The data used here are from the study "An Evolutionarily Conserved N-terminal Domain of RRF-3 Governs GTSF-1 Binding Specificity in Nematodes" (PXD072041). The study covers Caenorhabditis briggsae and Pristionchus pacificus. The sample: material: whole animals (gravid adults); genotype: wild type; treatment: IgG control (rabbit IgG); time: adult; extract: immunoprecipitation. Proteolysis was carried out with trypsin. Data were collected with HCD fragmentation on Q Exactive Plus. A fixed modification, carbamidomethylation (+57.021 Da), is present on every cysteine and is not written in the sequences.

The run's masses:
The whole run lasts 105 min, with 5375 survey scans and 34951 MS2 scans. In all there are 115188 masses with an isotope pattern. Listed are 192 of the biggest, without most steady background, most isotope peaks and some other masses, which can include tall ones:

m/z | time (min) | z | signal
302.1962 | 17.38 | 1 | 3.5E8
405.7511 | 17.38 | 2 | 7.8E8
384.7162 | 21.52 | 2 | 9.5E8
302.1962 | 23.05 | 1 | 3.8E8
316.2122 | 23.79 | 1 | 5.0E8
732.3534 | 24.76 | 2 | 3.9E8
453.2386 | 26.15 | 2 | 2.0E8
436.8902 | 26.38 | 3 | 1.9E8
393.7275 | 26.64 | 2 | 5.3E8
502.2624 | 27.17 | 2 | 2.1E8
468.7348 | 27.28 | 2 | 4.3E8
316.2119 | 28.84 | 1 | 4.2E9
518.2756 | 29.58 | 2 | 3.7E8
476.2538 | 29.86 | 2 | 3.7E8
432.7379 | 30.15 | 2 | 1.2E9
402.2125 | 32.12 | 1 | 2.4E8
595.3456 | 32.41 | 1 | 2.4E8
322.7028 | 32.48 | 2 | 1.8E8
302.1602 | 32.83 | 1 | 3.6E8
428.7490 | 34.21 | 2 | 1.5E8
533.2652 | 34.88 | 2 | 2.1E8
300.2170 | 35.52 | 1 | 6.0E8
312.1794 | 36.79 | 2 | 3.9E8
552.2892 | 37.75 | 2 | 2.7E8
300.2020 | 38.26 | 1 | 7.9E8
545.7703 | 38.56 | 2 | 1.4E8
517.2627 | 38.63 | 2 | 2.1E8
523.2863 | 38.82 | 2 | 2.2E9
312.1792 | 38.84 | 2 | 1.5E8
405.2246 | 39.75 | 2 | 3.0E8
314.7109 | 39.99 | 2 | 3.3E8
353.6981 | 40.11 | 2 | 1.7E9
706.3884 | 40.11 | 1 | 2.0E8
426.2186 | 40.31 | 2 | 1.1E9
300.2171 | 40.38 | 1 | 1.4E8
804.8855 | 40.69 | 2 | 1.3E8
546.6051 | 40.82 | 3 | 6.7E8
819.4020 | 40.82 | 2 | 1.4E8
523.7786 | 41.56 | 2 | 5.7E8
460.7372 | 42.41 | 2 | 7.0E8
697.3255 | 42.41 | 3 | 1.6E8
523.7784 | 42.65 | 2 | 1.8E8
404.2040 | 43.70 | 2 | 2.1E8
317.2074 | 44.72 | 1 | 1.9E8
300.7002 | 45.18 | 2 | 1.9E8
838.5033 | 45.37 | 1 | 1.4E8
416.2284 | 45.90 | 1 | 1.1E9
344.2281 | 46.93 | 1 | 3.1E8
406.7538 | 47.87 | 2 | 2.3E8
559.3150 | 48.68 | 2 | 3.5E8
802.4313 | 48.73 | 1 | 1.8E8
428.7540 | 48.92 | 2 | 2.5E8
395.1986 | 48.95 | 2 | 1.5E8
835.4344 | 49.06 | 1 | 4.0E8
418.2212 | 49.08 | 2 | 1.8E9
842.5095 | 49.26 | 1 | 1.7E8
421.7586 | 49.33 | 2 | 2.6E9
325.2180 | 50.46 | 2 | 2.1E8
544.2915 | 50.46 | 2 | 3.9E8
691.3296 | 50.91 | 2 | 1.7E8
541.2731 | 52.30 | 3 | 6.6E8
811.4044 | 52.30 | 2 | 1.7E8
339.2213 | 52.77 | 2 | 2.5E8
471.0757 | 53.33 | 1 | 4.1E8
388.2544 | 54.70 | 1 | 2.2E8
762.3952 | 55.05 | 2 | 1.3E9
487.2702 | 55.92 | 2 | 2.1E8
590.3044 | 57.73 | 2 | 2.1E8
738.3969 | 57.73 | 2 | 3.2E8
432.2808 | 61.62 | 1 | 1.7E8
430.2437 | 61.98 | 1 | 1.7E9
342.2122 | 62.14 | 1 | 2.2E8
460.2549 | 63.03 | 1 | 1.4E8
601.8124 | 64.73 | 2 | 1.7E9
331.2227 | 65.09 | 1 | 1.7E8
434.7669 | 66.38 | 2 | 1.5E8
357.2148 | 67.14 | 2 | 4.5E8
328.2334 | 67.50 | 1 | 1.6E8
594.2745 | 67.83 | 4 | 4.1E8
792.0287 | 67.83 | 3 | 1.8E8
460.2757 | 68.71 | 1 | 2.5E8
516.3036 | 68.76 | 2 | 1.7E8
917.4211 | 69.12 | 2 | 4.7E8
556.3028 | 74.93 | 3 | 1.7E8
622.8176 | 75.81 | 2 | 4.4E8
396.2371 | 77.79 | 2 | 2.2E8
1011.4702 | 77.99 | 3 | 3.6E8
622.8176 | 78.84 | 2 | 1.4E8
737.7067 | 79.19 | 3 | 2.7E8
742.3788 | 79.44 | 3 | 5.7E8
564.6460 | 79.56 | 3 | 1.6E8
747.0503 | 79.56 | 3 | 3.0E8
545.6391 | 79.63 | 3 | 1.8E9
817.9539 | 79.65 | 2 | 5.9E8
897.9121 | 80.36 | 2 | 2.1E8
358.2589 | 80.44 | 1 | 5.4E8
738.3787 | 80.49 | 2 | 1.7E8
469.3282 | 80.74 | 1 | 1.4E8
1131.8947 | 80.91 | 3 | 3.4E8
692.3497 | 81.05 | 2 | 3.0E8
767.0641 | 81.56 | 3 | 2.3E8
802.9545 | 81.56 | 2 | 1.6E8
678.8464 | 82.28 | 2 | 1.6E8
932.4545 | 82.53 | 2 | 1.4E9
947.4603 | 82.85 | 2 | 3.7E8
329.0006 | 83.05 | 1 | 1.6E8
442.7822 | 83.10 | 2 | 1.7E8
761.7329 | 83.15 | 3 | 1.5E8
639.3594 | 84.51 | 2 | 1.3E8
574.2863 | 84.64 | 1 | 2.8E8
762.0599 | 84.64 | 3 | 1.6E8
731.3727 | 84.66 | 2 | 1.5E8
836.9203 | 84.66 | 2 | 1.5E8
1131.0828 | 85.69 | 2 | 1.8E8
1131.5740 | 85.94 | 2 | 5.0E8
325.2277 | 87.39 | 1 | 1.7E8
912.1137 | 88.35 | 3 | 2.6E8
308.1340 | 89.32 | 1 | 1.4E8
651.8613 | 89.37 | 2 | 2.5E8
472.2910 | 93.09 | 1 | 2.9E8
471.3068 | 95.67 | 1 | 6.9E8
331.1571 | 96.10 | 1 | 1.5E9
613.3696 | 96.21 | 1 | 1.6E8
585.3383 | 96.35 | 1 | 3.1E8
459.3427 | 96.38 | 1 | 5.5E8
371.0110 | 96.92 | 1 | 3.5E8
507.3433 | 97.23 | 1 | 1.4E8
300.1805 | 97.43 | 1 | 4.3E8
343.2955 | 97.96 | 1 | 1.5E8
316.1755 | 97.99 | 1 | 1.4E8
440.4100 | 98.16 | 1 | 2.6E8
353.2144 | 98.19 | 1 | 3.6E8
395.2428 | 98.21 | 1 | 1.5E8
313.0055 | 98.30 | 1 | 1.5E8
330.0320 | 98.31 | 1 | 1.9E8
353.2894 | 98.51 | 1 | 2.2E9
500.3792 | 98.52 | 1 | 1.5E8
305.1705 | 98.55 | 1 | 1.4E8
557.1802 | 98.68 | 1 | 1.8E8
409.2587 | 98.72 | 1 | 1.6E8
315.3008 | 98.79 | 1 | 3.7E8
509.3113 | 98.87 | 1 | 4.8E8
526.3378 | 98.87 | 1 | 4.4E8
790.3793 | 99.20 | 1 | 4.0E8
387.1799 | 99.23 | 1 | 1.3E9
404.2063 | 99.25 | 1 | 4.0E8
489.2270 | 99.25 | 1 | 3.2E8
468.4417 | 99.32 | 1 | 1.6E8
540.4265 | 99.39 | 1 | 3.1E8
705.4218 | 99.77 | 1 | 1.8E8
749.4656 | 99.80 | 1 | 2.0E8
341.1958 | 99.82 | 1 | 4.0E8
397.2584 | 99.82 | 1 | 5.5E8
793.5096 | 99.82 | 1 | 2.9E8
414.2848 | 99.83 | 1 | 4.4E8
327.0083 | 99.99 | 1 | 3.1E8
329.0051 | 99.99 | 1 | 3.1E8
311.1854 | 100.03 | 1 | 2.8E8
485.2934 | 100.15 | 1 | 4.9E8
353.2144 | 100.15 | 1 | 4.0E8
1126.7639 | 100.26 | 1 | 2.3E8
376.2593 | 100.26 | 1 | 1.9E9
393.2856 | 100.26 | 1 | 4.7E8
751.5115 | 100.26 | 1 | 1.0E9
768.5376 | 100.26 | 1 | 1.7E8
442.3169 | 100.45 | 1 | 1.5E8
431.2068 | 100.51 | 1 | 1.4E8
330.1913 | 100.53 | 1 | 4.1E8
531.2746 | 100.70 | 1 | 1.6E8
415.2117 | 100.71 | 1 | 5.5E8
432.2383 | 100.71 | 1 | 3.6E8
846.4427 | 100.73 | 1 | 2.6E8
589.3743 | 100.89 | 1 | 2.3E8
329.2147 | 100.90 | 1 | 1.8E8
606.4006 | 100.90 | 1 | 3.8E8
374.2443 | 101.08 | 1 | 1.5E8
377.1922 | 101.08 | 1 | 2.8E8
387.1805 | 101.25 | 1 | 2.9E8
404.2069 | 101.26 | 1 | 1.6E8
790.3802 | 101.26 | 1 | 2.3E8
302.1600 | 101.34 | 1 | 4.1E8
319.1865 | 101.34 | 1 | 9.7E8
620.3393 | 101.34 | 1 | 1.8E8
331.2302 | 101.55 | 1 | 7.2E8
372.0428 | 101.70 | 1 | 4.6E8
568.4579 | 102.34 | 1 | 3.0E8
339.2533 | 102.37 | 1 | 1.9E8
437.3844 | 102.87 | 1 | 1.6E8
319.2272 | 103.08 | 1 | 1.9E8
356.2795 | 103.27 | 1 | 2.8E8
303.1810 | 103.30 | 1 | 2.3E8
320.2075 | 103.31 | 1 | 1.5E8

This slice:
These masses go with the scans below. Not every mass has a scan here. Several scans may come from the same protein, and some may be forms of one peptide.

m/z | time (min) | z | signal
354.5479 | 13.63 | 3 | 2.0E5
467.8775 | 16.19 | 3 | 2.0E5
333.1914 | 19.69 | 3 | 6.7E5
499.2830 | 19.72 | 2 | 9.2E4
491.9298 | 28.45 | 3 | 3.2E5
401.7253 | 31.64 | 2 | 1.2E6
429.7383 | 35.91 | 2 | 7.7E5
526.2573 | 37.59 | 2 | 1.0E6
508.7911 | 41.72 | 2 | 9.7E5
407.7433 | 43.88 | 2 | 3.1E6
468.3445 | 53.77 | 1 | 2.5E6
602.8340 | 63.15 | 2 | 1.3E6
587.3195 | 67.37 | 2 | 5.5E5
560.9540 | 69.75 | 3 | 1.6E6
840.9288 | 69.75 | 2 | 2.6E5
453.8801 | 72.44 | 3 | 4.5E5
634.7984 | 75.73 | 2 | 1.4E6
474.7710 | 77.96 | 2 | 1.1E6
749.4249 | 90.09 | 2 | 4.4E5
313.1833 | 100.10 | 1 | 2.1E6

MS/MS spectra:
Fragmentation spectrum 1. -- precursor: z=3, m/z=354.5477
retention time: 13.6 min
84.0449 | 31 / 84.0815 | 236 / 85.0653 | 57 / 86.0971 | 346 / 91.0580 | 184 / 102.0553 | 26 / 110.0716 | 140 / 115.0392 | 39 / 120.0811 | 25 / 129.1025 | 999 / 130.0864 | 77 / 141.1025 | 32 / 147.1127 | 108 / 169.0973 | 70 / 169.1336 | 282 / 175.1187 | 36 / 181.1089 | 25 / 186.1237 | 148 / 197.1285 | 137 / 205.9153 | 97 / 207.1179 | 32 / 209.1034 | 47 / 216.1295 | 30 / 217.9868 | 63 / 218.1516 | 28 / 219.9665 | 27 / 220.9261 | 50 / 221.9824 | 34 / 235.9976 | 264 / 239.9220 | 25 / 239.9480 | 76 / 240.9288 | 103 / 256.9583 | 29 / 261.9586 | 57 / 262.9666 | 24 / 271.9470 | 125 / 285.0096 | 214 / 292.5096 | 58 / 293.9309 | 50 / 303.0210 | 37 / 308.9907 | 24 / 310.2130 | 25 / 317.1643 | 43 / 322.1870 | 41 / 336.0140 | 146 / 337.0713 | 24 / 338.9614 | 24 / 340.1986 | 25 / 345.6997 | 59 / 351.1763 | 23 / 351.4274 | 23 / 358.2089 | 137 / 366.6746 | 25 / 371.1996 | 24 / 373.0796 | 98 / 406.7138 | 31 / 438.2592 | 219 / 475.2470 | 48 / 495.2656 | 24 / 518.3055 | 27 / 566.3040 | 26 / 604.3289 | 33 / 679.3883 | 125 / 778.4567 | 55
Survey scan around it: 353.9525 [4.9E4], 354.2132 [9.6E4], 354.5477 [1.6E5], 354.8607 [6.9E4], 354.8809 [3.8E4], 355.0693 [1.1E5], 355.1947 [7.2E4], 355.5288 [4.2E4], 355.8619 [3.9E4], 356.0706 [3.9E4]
Interpreted peaks: y1 +K (147.1127), y3 +PN (358.2089), y4 +H (495.2656), y5 +A (566.3040), y6 +L (679.3883), y6^2 (340.1986), y7 +V (778.4567), y8^2 +P (438.2592), y8^3 (292.5096), b2 +GK (186.1237), y1-18 (129.1025), y1-17 (130.0864), b2-17 (169.0973), internal PVL (310.2130), internal LAH (322.1870), internal PVLAH (518.3055), imm K-17 (84.0815), imm L/I (86.0971), imm H (110.0716)
Leading candidate: GKPVLAHPNK at M+1
Estimated confidence: almost certain
Source protein: Prostaglandin E synthase 2 (WBGene00114116, A0A2A6CFJ2, Pristionchus pacificus)

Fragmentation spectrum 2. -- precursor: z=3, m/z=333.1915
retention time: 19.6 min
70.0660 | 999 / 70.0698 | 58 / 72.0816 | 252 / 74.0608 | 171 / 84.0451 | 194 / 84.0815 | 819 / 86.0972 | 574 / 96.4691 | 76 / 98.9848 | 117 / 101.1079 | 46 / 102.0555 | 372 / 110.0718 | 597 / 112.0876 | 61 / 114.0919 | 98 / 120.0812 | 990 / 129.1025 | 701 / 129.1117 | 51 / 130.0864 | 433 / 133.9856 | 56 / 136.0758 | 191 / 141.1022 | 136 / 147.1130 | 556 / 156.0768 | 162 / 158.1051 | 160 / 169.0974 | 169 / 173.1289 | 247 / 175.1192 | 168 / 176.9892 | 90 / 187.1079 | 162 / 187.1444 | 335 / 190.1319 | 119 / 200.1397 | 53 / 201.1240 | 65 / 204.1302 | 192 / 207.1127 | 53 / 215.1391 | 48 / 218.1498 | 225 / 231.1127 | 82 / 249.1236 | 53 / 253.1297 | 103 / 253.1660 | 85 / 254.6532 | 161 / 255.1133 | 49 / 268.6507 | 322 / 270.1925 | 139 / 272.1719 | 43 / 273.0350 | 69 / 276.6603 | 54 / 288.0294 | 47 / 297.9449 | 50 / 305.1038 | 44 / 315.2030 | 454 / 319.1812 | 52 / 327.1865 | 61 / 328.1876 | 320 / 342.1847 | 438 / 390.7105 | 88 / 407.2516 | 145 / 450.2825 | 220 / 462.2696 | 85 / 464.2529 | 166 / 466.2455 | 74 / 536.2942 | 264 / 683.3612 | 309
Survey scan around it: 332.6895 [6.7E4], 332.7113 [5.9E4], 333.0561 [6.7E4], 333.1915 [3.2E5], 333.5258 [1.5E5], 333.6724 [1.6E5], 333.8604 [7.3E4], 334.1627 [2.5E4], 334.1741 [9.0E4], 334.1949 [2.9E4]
Interpreted peaks: y1 +K (147.1130), y1^2 (74.0608), y2 +A (218.1498), y3 +P (315.2030), y3^2 (158.1051), y4 +F (462.2696), b2 +LR (270.1925), b3 +H (407.2516), b3^2 (204.1302), b4 +E (536.2942), b4^2 (268.6507), b5 +F (683.3612), b5^2 (342.1847), b6^2 +P (390.7105), y1-18 (129.1025), y1-17 (130.0864), y2-18 (200.1397), y2-17 (201.1240), b2-17 (253.1660), prec-18^3 (327.1865), internal PA-28 (141.1022), internal PA (169.0974), imm P (70.0660), imm E-18 (84.0451), imm K-17 (84.0815), imm L/I (86.0972), imm K (101.1079), imm E (102.0555), imm H (110.0718), imm R-17 (112.0876), imm F (120.0812)
Leading candidate: LRHEFPAK
Estimated confidence: almost certain
Source protein: Fatty acyl-CoA reductase (WBGene00109206, A0A2A6BJW9, Pristionchus pacificus)

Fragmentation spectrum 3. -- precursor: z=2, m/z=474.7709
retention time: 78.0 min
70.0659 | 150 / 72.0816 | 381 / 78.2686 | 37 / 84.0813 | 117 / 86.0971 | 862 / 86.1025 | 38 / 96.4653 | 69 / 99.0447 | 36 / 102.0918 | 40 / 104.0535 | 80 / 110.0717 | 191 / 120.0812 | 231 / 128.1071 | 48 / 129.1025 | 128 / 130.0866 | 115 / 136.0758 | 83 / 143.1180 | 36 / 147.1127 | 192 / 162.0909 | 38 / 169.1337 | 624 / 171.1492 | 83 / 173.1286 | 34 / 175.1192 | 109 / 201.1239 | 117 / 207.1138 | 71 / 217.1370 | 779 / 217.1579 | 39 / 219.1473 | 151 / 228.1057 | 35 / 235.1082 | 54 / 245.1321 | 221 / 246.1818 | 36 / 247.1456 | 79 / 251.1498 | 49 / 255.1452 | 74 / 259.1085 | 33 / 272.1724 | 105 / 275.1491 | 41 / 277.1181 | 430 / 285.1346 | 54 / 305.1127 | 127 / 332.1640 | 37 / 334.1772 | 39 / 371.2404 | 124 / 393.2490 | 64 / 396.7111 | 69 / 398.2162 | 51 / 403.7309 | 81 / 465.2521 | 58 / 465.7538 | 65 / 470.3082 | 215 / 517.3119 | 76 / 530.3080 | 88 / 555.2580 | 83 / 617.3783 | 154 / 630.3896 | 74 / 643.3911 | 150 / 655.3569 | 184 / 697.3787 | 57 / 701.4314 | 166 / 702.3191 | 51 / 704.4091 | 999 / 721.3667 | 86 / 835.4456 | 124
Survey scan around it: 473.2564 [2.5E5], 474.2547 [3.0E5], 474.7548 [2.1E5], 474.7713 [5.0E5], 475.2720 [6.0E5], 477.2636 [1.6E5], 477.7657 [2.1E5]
Interpreted peaks: y1 +R (175.1192), y2 +P (272.1724), y3 +V (371.2404), y4 +V (470.3082), y5 +F (617.3783), y6 +S (704.4091), y7 +M (835.4456), b2 +LM (245.1321), b3 +S (332.1640), y2-17 (255.1452), a2 (217.1370), internal SF-28 (207.1138), internal FV-28 (219.1473), internal SF (235.1082), internal FV (247.1456), internal SFV (334.1772), imm P (70.0659), imm V (72.0816), imm L/I (86.0971), imm M (104.0535), imm F (120.0812)
Leading candidate: LMSFVVPR
Estimated confidence: almost certain
Source protein: Nrf-5 (WBGene00101871, A0A2A6CSV1, Pristionchus pacificus)

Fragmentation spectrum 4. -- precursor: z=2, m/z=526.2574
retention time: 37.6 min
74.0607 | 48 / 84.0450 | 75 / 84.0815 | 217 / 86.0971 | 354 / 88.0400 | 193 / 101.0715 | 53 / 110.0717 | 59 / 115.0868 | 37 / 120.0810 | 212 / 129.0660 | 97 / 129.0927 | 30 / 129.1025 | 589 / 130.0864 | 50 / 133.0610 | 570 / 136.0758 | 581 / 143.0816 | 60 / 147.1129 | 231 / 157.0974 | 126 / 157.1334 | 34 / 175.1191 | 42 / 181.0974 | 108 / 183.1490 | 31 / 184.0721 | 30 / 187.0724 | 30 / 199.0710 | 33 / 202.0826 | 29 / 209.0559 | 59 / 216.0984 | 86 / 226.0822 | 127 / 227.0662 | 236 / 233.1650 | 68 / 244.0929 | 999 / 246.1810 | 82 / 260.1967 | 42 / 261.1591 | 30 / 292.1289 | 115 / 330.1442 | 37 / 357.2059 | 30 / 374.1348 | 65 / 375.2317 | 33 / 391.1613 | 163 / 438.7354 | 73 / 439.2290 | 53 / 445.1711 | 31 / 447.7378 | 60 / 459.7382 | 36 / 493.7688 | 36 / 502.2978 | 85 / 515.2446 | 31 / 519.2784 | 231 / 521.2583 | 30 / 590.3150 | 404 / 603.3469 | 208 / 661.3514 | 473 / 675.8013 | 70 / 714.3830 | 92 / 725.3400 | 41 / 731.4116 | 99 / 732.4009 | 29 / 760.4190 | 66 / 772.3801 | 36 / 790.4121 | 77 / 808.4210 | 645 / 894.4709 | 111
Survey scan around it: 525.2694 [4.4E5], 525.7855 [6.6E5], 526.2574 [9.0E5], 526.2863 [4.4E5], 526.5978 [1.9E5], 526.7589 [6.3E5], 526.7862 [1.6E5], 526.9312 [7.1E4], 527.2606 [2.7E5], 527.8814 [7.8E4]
Interpreted peaks: y1 +K (147.1129), y2 +V (246.1810), y5 +GSE (519.2784), y6 +A (590.3150), y7 +A (661.3514), y8 +F (808.4210), b2 +DQ (244.0929), b3 +F (391.1613), y1-18 (129.1025), y1-17 (130.0864), y8-18 (790.4121), y9-18^2 (459.7382), b2-18 (226.0822), b2-17 (227.0662), b3-17 (374.1348), b4-17 (445.1711), a1 (88.0400), a2 (216.0984), internal AA-28 (115.0868), internal AG (129.0660), internal AA (143.0816), imm E-18 (84.0450), imm K-17 (84.0815), imm Q (101.0715), imm F (120.0810)
Leading candidate: DQFAAGSEVK
Estimated confidence: almost certain
Source protein: Prostaglandin E synthase 2 (WBGene00114116, A0A2A6CFJ2, Pristionchus pacificus)

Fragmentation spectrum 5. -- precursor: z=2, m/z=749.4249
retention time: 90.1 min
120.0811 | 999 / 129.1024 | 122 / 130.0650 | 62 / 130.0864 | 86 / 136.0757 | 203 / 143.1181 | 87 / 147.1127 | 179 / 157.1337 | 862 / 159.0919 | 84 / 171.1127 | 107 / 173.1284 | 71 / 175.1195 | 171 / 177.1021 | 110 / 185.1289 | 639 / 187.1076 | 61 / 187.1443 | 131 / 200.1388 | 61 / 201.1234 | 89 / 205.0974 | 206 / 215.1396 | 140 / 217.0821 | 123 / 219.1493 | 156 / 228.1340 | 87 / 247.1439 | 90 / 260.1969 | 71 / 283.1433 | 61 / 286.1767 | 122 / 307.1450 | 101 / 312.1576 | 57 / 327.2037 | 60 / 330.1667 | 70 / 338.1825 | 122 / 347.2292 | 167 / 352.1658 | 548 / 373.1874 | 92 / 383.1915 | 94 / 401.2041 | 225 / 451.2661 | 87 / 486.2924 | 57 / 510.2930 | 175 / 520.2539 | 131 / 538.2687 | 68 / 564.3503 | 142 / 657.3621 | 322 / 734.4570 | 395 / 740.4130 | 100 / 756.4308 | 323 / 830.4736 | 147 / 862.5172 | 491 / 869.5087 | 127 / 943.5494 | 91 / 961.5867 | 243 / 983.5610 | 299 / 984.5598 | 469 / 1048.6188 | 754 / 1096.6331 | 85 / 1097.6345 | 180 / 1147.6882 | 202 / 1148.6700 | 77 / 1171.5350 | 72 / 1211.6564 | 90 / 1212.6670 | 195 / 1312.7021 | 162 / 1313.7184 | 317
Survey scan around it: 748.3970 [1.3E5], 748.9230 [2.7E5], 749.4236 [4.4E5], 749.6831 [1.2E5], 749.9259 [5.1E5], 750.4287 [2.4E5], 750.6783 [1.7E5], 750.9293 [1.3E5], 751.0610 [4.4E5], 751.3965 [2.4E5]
Interpreted peaks: y1 +K (147.1127), y2 +I (260.1969), y3 +S (347.2292), y4 +Y (510.2930), y5 +F (657.3621), y6 +V (756.4308), y7 +L (869.5087), y8 +N (983.5610), y9 +I (1096.6331), b2 +AL (185.1289), b3 +T (286.1767), b4 +D (401.2041), y1-18 (129.1024), y1-17 (130.0864), b4-18 (383.1915), a2 (157.1337), prec-17^2 (740.4130), internal SI-28 (173.1284), internal LT-28 (187.1443), internal IN-28 (200.1388), internal SI (201.1234), internal LT (215.1396), internal TD (217.0821), internal VF-28 (219.1493), internal IN (228.1340), internal VF (247.1439), internal LTD-18 (312.1576), internal NLV (327.2037), internal LTD (330.1667), imm F (120.0811), imm Y (136.0757), y8 13C (984.5598), y9 13C (1097.6345)
Leading candidate: ALTDINLVFYSIK at M+1
Estimated confidence: almost certain
Source protein: Nrf-5 (WBGene00101871, A0A2A6CSV1, Pristionchus pacificus)

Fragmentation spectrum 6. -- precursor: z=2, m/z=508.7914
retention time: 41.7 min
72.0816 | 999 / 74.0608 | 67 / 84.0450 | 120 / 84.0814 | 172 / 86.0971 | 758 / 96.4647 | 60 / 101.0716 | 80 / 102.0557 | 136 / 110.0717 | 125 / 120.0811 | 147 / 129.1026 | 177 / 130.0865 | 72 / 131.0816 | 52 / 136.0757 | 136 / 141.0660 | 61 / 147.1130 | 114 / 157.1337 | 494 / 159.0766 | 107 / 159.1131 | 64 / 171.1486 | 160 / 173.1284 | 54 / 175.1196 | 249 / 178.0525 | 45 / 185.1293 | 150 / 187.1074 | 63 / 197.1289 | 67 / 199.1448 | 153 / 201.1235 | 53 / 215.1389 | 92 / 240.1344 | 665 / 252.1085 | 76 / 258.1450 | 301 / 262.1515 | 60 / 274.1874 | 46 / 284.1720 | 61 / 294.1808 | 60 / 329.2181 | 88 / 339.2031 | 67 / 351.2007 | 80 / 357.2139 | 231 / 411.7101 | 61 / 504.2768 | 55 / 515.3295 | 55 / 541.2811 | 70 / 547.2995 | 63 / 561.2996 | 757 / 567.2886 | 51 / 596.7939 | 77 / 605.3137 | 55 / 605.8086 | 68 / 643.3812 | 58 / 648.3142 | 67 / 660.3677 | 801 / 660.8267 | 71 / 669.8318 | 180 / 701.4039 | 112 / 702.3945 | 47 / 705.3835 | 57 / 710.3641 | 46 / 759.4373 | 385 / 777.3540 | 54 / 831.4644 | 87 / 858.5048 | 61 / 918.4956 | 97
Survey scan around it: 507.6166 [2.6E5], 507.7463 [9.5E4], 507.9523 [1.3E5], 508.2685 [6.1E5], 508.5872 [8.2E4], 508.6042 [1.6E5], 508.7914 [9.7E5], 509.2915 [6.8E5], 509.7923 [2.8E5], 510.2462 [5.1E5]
Interpreted peaks: y1 +R (175.1196), y4 +TVE (504.2768), y5 +G (561.2996), y6 +V (660.3677), y7 +V (759.4373), y8 +V (858.5048), b2 +GT (159.0766), b3 +V (258.1450), b4 +V (357.2139), b2-18 (141.0660), b3-18 (240.1344), b4-18 (339.2031), a2 (131.0816), a4 (329.2181), internal VV-28 (171.1486), internal TV-28 (173.1284), internal VV (199.1448), internal TV (201.1235), imm V (72.0816), imm T (74.0608), imm E-18 (84.0450), imm E (102.0557)
Leading candidate: GTVVVGTVER
Estimated confidence: almost certain
Source protein: protein-synthesizing GTPase (WBGene00096072, A0A2A6CIQ5, Pristionchus pacificus)

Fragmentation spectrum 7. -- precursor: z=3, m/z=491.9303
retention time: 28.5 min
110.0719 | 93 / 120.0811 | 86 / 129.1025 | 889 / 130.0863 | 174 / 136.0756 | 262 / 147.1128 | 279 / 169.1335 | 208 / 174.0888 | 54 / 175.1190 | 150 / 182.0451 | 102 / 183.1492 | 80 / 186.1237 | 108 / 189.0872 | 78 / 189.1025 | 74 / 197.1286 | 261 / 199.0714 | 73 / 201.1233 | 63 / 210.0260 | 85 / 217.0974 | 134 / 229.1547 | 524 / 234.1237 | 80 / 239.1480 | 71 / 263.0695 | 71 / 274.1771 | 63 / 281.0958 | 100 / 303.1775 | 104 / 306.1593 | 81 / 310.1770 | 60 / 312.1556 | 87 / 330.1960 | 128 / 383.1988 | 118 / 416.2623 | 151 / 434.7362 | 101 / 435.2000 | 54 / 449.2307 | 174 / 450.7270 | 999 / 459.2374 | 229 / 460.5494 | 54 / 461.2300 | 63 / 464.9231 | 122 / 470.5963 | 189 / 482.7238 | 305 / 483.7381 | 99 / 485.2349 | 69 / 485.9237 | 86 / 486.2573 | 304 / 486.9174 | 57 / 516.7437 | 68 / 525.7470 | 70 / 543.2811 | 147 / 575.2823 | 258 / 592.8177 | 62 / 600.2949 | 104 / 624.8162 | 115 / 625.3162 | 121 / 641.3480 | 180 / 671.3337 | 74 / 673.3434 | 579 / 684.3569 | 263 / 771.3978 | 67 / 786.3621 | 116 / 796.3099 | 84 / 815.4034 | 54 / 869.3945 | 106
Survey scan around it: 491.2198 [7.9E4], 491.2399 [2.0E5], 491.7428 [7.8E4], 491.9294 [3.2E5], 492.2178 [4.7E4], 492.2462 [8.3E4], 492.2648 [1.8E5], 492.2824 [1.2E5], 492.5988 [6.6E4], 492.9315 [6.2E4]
Interpreted peaks: y1 +R (175.1190), y3 +GA (303.1775), y4 +L (416.2623), y6^2 +DK (330.1960), y8^2 +M(ox)D (461.2300), y9^2 +E (525.7470), y10^2 +V (575.2823), y11^2 +V (624.8162), y12^2 +P (673.3434), y12^3 (449.2307), b7 (815.4034), y9-18^2 (516.7437), y10-64^2 (543.2811), y11-64^2 (592.8177), y12-64^2 (641.3480), prec-64^3 (470.5963), prec-18^3 (485.9237), prec-17^3 (486.2573), y11^2 13C (625.3162)
Leading candidate: KPVVEM(ox)DDKLGAR
Estimated confidence: almost certain
Source protein: Nrf-5 (WBGene00101871, A0A2A6CSV1, Pristionchus pacificus)

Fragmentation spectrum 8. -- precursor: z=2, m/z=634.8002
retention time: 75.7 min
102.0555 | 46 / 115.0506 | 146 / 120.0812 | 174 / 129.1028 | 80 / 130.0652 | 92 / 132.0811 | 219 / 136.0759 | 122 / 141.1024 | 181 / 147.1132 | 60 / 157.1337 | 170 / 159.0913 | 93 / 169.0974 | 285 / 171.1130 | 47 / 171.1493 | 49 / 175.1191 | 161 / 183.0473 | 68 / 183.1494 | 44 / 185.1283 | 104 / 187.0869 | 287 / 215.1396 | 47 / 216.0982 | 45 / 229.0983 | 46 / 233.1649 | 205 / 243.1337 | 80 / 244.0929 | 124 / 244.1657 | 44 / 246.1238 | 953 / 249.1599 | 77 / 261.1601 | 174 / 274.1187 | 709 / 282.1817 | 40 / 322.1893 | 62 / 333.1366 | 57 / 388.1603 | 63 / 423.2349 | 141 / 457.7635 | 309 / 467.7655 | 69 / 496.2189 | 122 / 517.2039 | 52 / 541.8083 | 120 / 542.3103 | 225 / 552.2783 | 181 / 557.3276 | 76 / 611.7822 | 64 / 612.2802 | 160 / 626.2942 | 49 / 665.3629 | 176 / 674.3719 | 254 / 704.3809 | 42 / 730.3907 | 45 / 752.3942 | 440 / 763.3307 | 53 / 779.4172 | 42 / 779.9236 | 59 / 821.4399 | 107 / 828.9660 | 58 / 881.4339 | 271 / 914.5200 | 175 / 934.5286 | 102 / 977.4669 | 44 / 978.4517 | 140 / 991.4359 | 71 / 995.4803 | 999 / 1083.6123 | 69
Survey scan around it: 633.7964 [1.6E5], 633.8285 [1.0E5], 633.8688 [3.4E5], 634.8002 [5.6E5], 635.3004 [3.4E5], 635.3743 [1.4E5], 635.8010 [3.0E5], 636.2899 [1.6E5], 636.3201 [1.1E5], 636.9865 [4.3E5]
Interpreted peaks: y1 +R (175.1191), y2 +F (322.1893), y3 +T (423.2349), y4 +E (552.2783), y5 +L (665.3629), y6 +S (752.3942), y7 +E (881.4339), y8 +N (995.4803), b2 +SW (274.1187), b3 +N (388.1603), b4 +E (517.2039), y8-18 (977.4669), y8-17 (978.4517), a2 (246.1238), internal LE-28 (215.1396), internal NE-28 (216.0982), internal LE (243.1337), internal NE (244.0929), imm E (102.0555), imm F (120.0812), imm W (159.0913)
Leading candidate: SWNESLETFR
Estimated confidence: almost certain
Source protein: Prostaglandin E synthase 2 (WBGene00114116, A0A2A6CFJ2, Pristionchus pacificus)

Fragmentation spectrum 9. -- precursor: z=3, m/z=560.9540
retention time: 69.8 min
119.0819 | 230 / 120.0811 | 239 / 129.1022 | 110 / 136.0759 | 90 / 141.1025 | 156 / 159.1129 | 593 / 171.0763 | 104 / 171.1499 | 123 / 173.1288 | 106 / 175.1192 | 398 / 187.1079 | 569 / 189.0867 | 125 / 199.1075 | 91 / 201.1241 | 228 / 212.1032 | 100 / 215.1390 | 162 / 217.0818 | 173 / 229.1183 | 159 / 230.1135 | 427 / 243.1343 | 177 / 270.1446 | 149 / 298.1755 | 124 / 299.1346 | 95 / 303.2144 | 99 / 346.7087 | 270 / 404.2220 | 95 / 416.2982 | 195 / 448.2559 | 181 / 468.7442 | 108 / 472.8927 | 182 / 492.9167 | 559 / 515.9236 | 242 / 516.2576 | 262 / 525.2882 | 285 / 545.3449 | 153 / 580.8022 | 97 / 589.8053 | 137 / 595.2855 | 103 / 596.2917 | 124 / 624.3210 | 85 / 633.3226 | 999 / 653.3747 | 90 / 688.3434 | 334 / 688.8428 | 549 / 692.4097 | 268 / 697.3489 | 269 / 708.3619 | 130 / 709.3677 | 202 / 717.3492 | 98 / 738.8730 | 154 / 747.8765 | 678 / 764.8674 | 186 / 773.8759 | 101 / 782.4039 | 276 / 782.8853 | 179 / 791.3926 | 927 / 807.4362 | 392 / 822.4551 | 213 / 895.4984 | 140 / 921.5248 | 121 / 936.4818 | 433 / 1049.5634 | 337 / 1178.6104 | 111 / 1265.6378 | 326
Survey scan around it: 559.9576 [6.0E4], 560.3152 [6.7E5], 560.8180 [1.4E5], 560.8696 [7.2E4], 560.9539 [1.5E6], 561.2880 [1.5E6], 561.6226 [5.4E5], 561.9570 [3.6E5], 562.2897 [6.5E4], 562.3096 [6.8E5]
Interpreted peaks: y1 +R (175.1192), y2 +K (303.2144), y3 +L (416.2982), y4 +E (545.3449), y5 +F (692.4097), y5^2 (346.7087), y6 +D (807.4362), y6^2 (404.2220), y7 +E (936.4818), y7^2 (468.7442), y8 +L (1049.5634), y8^2 (525.2882), y9 +E (1178.6104), y9^2 (589.8053), y10 +S (1265.6378), y10^2 (633.3226), y11^2 +Q (697.3489), y12^2 +T (747.8765), y13^2 +S (791.3926), b2 +VS (187.1079), y9-18^2 (580.8022), y10-18^2 (624.3210), y11-18^2 (688.3434), y11-17^2 (688.8428), y12-18^2 (738.8730), y13-17^2 (782.8853), b3-18 (270.1446), a2 (159.1129), internal ST-18 (171.0763), internal ST (189.0867), internal TQ-18 (212.1032), internal EL-28 (215.1390), internal SE (217.0818), internal TQ (230.1135), internal EL (243.1343), imm F (120.0811)
Leading candidate: VSTQSELEDFELKR
Estimated confidence: almost certain
Source protein: Serine palmitoyltransferase 1 (WBGene00114119, A0A2A6CG88, Pristionchus pacificus)

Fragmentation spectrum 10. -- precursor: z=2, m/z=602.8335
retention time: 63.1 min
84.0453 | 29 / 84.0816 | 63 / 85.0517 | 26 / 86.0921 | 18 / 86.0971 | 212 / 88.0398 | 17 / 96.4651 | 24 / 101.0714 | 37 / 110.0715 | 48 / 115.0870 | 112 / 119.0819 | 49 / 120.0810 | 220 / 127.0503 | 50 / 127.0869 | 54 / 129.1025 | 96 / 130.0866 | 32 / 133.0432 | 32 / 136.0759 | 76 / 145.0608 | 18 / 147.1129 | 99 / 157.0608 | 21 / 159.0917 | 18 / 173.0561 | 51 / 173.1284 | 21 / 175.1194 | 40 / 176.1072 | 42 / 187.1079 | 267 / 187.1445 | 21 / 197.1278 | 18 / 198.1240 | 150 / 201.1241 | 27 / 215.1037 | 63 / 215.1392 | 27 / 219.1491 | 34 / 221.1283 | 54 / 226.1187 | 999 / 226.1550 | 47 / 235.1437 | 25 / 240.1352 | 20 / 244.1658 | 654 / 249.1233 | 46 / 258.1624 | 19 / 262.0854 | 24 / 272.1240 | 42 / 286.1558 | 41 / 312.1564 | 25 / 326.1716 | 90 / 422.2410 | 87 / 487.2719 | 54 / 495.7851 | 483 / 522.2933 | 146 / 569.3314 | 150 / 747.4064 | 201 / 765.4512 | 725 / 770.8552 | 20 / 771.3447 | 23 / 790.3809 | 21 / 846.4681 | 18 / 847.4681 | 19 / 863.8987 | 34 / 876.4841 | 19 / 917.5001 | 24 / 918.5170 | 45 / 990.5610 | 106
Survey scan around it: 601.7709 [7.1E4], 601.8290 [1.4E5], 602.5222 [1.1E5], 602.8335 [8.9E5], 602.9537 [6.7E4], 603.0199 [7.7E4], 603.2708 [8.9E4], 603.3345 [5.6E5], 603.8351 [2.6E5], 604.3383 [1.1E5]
Interpreted peaks: y1 +K (147.1129), y2 +P (244.1658), y5 +PID (569.3314), y7 +PV (765.4512), y9 +PQ (990.5610), y9^2 (495.7851), b2 +DV (215.1037), b3 +P (312.1564), b8 (846.4681), y1-18 (129.1025), y1-17 (130.0866), y2-18 (226.1550), y8-17 (876.4841), y9-17^2 (487.2719), a1 (88.0398), a2 (187.1079), internal VP (197.1278), internal PQ-28 (198.1240), internal PQ (226.1187), internal PID (326.1716), internal VPQP (422.2410), internal PVPID (522.2933), imm Q-17 (84.0453), imm K-17 (84.0816), imm L/I (86.0971), imm Q (101.0714), b8 13C (847.4681)
Leading candidate: DVPQPVPIDPK
Estimated confidence: almost certain
Source protein: Nrf-5 (WBGene00101871, A0A2A6CSV1, Pristionchus pacificus)

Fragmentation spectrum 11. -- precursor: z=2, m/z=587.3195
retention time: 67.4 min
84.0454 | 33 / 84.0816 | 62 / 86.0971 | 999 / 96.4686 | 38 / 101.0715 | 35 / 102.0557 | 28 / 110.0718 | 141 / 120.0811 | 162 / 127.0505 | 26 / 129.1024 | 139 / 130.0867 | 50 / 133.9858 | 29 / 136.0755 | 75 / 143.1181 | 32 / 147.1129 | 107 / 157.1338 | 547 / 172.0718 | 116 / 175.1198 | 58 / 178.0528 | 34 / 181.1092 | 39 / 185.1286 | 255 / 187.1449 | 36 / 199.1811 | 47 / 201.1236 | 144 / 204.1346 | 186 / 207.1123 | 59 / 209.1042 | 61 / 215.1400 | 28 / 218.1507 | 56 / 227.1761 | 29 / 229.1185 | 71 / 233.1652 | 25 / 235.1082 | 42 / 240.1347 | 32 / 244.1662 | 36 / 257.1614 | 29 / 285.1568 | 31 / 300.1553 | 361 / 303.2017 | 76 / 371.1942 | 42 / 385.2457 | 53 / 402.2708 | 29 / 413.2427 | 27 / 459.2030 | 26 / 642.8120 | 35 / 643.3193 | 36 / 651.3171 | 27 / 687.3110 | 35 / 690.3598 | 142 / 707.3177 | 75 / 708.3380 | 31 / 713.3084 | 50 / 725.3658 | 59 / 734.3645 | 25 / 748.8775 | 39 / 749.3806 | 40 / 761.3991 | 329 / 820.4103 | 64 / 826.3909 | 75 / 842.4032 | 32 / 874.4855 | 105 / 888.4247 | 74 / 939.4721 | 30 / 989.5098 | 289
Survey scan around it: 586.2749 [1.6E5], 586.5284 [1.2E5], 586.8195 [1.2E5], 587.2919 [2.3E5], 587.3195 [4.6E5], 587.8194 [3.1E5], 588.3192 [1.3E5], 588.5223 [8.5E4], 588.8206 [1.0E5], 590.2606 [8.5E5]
Interpreted peaks: y1 +K (147.1129), y2 +G (204.1346), y3 +V (303.2017), y4 +V (402.2708), y6 +CQ (690.3598), y7 +A (761.3991), y8 +I (874.4855), y9 +D (989.5098), b2 +AL (185.1286), b3 +D (300.1553), b4 +I (413.2427), y1-18 (129.1024), y1-17 (130.0867), y4-17 (385.2457), a2 (157.1338), internal LD-28 (201.1236), internal LD (229.1185), internal ACQV (459.2030), imm Q-17 (84.0454), imm K-17 (84.0816), imm L/I (86.0971), imm Q (101.0715)
Leading candidate: ALDIACQVVGK
Estimated confidence: almost certain
Source protein: Fatty acyl-CoA reductase (WBGene00109206, A0A2A6BJW9, Pristionchus pacificus)

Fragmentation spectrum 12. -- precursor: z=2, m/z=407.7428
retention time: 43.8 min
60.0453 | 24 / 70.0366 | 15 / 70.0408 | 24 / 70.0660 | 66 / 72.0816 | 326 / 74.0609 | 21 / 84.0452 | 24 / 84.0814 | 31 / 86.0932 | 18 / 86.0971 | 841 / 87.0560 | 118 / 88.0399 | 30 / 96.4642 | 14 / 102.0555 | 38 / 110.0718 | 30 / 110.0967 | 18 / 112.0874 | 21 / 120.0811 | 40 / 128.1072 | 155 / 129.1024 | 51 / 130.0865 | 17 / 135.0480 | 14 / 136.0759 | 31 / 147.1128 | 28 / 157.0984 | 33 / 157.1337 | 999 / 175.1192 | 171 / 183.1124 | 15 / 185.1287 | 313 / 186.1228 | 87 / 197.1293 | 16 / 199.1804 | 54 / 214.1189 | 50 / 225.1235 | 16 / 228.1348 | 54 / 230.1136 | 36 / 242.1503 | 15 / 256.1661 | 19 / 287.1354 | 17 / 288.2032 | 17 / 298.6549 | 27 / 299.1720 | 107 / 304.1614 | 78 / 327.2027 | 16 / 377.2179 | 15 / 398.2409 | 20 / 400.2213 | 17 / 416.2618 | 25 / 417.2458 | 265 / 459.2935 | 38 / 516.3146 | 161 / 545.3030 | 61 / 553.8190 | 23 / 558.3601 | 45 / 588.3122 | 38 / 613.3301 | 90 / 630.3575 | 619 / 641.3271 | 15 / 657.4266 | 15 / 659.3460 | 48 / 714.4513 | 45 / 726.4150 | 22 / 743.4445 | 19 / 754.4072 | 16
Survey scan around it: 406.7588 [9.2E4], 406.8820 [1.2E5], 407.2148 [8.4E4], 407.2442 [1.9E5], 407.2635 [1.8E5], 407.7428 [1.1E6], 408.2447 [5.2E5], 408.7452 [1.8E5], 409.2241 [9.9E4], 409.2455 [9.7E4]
Interpreted peaks: y1 +R (175.1192), y2 +E (304.1614), y3 +I (417.2458), y4 +V (516.3146), y5 +N (630.3575), y6 +L (743.4445), b2 +AL (185.1287), b3 +N (299.1720), b4 +V (398.2409), y2-17 (287.1354), y3-17 (400.2213), y5-17 (613.3301), y6-17 (726.4150), a2 (157.1337), internal NV-28 (186.1228), internal NV (214.1189), internal LN (228.1348), internal LNV (327.2027), imm V (72.0816), imm E-18 (84.0452), imm L/I (86.0971), imm N (87.0560), imm E (102.0555), imm R-17 (112.0874)
Leading candidate: ALNVIER
Estimated confidence: almost certain
Source protein: Serine palmitoyltransferase 1 (WBGene00114119, A0A2A6CG88, Pristionchus pacificus)

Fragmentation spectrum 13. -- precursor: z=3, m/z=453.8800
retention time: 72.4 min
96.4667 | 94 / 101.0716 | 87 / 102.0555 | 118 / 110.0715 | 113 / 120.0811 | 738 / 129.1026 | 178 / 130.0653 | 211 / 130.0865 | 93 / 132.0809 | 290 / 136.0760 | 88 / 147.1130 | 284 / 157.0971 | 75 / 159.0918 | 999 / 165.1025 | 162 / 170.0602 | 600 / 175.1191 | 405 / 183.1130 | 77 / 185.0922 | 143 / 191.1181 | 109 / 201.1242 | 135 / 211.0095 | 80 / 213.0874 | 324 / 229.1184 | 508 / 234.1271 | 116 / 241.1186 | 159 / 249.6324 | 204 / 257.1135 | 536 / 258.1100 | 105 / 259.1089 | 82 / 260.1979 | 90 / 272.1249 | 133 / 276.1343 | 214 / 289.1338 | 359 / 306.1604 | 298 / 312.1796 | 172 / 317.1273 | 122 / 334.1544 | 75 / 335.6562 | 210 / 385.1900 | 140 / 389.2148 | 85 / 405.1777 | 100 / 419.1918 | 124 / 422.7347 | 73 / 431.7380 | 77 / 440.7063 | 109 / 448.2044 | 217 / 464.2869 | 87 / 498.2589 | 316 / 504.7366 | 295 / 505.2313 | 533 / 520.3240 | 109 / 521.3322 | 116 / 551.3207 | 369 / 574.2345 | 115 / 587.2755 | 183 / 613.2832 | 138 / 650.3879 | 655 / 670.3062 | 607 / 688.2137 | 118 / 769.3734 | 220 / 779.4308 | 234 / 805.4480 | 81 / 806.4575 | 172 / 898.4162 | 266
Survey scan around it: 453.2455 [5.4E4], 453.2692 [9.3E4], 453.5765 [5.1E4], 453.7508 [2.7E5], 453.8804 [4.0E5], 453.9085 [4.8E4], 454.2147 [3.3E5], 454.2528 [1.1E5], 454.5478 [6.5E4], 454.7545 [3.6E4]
Interpreted peaks: y1 +R (175.1191), y2 +H (312.1796), y3 +W (498.2589), y3^2 (249.6324), y4 +D (613.2832), y5 +G (670.3062), y5^2 (335.6562), y6 +V (769.3734), y6^2 (385.1900), y7 +E (898.4162), y9^2 +FQ (587.2755), b2 +WF (334.1544), y3-17^2 (241.1186), y7-18^2 (440.7063), y8-18^2 (504.7366), y8-17^2 (505.2313), b4-17 (574.2345), a2 (306.1604), prec-17^3 (448.2044), internal VG-28 (129.1026), internal VG (157.0971), internal EV-28 (201.1242), internal EV (229.1184), internal QE (258.1100), internal VGD (272.1249), internal FQ (276.1343), internal FQE (405.1777), imm Q (101.0716), imm E (102.0555), imm H (110.0715), imm F (120.0811), imm W (159.0918)
Leading candidate: WFQEVGDWHR
Estimated confidence: almost certain
Source protein: Prostaglandin E synthase 2 (WBGene00114116, A0A2A6CFJ2, Pristionchus pacificus)

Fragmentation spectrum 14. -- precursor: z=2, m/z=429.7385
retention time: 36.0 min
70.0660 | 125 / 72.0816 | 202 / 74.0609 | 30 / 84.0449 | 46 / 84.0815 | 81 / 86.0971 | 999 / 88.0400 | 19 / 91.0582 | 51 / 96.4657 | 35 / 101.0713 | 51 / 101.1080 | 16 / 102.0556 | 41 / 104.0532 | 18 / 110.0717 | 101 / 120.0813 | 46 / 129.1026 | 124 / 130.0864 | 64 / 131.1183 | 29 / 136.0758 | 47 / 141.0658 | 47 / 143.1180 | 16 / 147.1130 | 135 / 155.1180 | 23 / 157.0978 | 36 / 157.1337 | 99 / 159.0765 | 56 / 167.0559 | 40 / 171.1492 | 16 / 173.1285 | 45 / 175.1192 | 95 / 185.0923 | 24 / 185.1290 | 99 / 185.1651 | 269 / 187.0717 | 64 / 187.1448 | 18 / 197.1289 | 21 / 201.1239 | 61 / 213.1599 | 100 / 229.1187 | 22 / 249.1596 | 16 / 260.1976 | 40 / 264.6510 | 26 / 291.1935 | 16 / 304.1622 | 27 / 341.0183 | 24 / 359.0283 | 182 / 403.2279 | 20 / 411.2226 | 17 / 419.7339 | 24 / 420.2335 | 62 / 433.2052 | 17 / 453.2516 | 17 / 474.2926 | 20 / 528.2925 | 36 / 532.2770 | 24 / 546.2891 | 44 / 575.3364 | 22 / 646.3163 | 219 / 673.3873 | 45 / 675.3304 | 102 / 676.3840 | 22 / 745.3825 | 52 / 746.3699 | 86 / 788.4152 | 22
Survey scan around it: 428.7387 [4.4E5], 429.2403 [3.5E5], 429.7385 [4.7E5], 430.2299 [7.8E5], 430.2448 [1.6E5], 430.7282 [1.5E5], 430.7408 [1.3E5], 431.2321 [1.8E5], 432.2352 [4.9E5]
Interpreted peaks: y1 +R (175.1192), y3 +LD (403.2279), y4 +E (532.2770), y5 +N (646.3163), y6 +V (745.3825), b2 +IV (213.1599), a2 (185.1651), internal LD-28 (201.1239), internal LD (229.1187), imm V (72.0816), imm E-18 (84.0449), imm L/I (86.0971), imm D (88.0400), imm E (102.0556)
Leading candidate: IVNELDR
Estimated confidence: highly likely
Source protein: Prostaglandin E synthase 2 (WBGene00114116, A0A2A6CFJ2, Pristionchus pacificus)

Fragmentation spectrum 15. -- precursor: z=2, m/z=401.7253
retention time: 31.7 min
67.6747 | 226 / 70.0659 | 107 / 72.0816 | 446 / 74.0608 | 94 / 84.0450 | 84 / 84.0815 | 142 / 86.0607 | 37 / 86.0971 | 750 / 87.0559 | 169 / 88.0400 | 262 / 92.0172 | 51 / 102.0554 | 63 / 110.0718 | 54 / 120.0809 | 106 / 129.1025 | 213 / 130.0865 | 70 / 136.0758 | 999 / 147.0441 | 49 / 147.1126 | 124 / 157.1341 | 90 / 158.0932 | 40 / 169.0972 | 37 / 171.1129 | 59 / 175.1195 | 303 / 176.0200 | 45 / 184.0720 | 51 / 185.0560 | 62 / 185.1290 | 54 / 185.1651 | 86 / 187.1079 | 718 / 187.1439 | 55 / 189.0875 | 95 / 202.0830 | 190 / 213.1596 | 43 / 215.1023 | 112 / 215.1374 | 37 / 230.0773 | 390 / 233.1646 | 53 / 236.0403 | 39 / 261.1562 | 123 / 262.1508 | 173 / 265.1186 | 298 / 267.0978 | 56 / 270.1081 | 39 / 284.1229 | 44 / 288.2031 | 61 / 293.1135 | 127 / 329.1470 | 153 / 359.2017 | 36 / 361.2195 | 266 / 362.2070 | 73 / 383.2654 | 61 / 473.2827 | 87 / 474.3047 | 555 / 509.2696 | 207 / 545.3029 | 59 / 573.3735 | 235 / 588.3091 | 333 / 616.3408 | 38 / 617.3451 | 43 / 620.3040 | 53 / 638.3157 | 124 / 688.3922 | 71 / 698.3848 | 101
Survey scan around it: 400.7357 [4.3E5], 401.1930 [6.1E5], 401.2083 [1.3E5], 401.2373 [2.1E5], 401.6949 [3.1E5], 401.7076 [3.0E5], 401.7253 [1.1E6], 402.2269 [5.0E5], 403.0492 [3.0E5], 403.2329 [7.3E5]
Interpreted peaks: y1 +R (175.1195), y2 +S (262.1508), y3 +V (361.2195), y4 +L (474.3047), y5 +V (573.3735), b2 +ND (230.0773), b3 +V (329.1470), y1-17 (158.0932), a1 (87.0559), a2 (202.0830), imm V (72.0816), imm L/I (86.0971), imm D (88.0400)
Leading candidate: NDVLVSR
Estimated confidence: almost certain
Source protein: Prostaglandin E synthase 2 (WBGene00114116, A0A2A6CFJ2, Pristionchus pacificus)

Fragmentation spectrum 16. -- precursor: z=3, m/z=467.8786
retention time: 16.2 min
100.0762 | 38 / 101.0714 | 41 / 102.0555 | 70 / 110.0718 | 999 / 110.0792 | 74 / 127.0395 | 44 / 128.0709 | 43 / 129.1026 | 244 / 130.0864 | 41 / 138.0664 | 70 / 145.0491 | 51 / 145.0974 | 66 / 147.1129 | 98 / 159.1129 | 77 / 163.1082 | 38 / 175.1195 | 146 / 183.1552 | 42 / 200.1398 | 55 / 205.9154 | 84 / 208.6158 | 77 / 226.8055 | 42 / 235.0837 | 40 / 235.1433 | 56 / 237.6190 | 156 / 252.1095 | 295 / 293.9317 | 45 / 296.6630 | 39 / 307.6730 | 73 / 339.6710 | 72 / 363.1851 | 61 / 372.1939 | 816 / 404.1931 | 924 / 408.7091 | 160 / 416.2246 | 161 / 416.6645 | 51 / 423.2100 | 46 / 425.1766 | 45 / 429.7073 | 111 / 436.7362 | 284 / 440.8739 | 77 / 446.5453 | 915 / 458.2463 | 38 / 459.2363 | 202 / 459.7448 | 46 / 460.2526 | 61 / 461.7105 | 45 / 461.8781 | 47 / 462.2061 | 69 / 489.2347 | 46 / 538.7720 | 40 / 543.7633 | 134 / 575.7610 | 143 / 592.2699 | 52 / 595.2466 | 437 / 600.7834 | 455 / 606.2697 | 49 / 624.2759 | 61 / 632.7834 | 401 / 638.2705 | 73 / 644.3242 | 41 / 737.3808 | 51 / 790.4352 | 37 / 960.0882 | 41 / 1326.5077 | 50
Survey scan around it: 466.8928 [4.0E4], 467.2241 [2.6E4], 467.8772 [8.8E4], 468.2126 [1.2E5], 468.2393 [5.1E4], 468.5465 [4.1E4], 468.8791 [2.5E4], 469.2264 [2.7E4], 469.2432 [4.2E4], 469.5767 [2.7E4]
Interpreted peaks: y1 +R (175.1195), y5^2 (339.6710), y6^2 +E (404.1931), y7^2 +D (461.7105), y9^2 +ID (575.7610), y10^2 +N (632.7834), b2 +HN (252.1095), b5 +IDD (595.2466), y5-64^2 (307.6730), y6-64^2 (372.1939), y7-64^2 (429.7073), y9-64^2 (543.7633), y10-64^2 (600.7834), y10-17^2 (624.2759), b2-17 (235.0837), prec-64^3 (446.5453), prec-18^3 (461.8781), prec-17^3 (462.2061), imm E (102.0555), imm H (110.0718)
Leading candidate: HNIDDEREAM(ox)R
Estimated confidence: highly likely
Source protein: Prostaglandin E synthase 2 (WBGene00114116, A0A2A6CFJ2, Pristionchus pacificus)

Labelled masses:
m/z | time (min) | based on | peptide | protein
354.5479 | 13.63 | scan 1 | GKPVLAHPNK at M+1 | Prostaglandin E synthase 2 (A0A2A6CFJ2)
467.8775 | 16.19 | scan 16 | HNIDDEREAM(ox)R | Prostaglandin E synthase 2 (A0A2A6CFJ2)
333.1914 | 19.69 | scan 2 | LRHEFPAK | Fatty acyl-CoA reductase (A0A2A6BJW9)
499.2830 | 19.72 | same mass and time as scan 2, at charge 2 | LRHEFPAK | Fatty acyl-CoA reductase (A0A2A6BJW9)
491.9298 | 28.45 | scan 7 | KPVVEM(ox)DDKLGAR | Nrf-5 (A0A2A6CSV1)
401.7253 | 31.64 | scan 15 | NDVLVSR | Prostaglandin E synthase 2 (A0A2A6CFJ2)
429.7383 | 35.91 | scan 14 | IVNELDR | Prostaglandin E synthase 2 (A0A2A6CFJ2)
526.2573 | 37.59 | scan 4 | DQFAAGSEVK | Prostaglandin E synthase 2 (A0A2A6CFJ2)
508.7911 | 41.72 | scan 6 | GTVVVGTVER | protein-synthesizing GTPase (A0A2A6CIQ5)
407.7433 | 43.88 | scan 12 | ALNVIER | Serine palmitoyltransferase 1 (A0A2A6CG88)
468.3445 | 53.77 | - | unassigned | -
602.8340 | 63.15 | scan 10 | DVPQPVPIDPK | Nrf-5 (A0A2A6CSV1)
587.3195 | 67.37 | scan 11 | ALDIACQVVGK | Fatty acyl-CoA reductase (A0A2A6BJW9)
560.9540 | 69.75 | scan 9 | VSTQSELEDFELKR | Serine palmitoyltransferase 1 (A0A2A6CG88)
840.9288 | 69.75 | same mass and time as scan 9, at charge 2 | VSTQSELEDFELKR | Serine palmitoyltransferase 1 (A0A2A6CG88)
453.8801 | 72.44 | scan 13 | WFQEVGDWHR | Prostaglandin E synthase 2 (A0A2A6CFJ2)
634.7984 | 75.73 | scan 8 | SWNESLETFR | Prostaglandin E synthase 2 (A0A2A6CFJ2)
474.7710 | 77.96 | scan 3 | LMSFVVPR | Nrf-5 (A0A2A6CSV1)
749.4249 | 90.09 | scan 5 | ALTDINLVFYSIK at M+1 | Nrf-5 (A0A2A6CSV1)
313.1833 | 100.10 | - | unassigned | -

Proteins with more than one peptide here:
- Scans 1, 4, 8, 13, 14, 15 and 16: 7 peptides of Prostaglandin E synthase 2 (WBGene00114116, A0A2A6CFJ2, Pristionchus pacificus). These scans cover residues 51-60, 75-81, 83-89, 190-199, 241-260 and 289-299 of its 374 residues.
- Scans 2 and 11: 2 peptides of Fatty acyl-CoA reductase (WBGene00109206, A0A2A6BJW9, Pristionchus pacificus). These scans cover residues 356-374 of its 540 residues.
- Scans 3, 5, 7 and 10: 4 peptides of Nrf-5 (WBGene00101871, A0A2A6CSV1, Pristionchus pacificus). These scans cover residues 650-662, 830-840, 906-918 and 987-994 of its 1073 residues.
- Scans 9 and 12: 2 peptides of Serine palmitoyltransferase 1 (WBGene00114119, A0A2A6CG88, Pristionchus pacificus). These scans cover residues 442-462 of its 467 residues.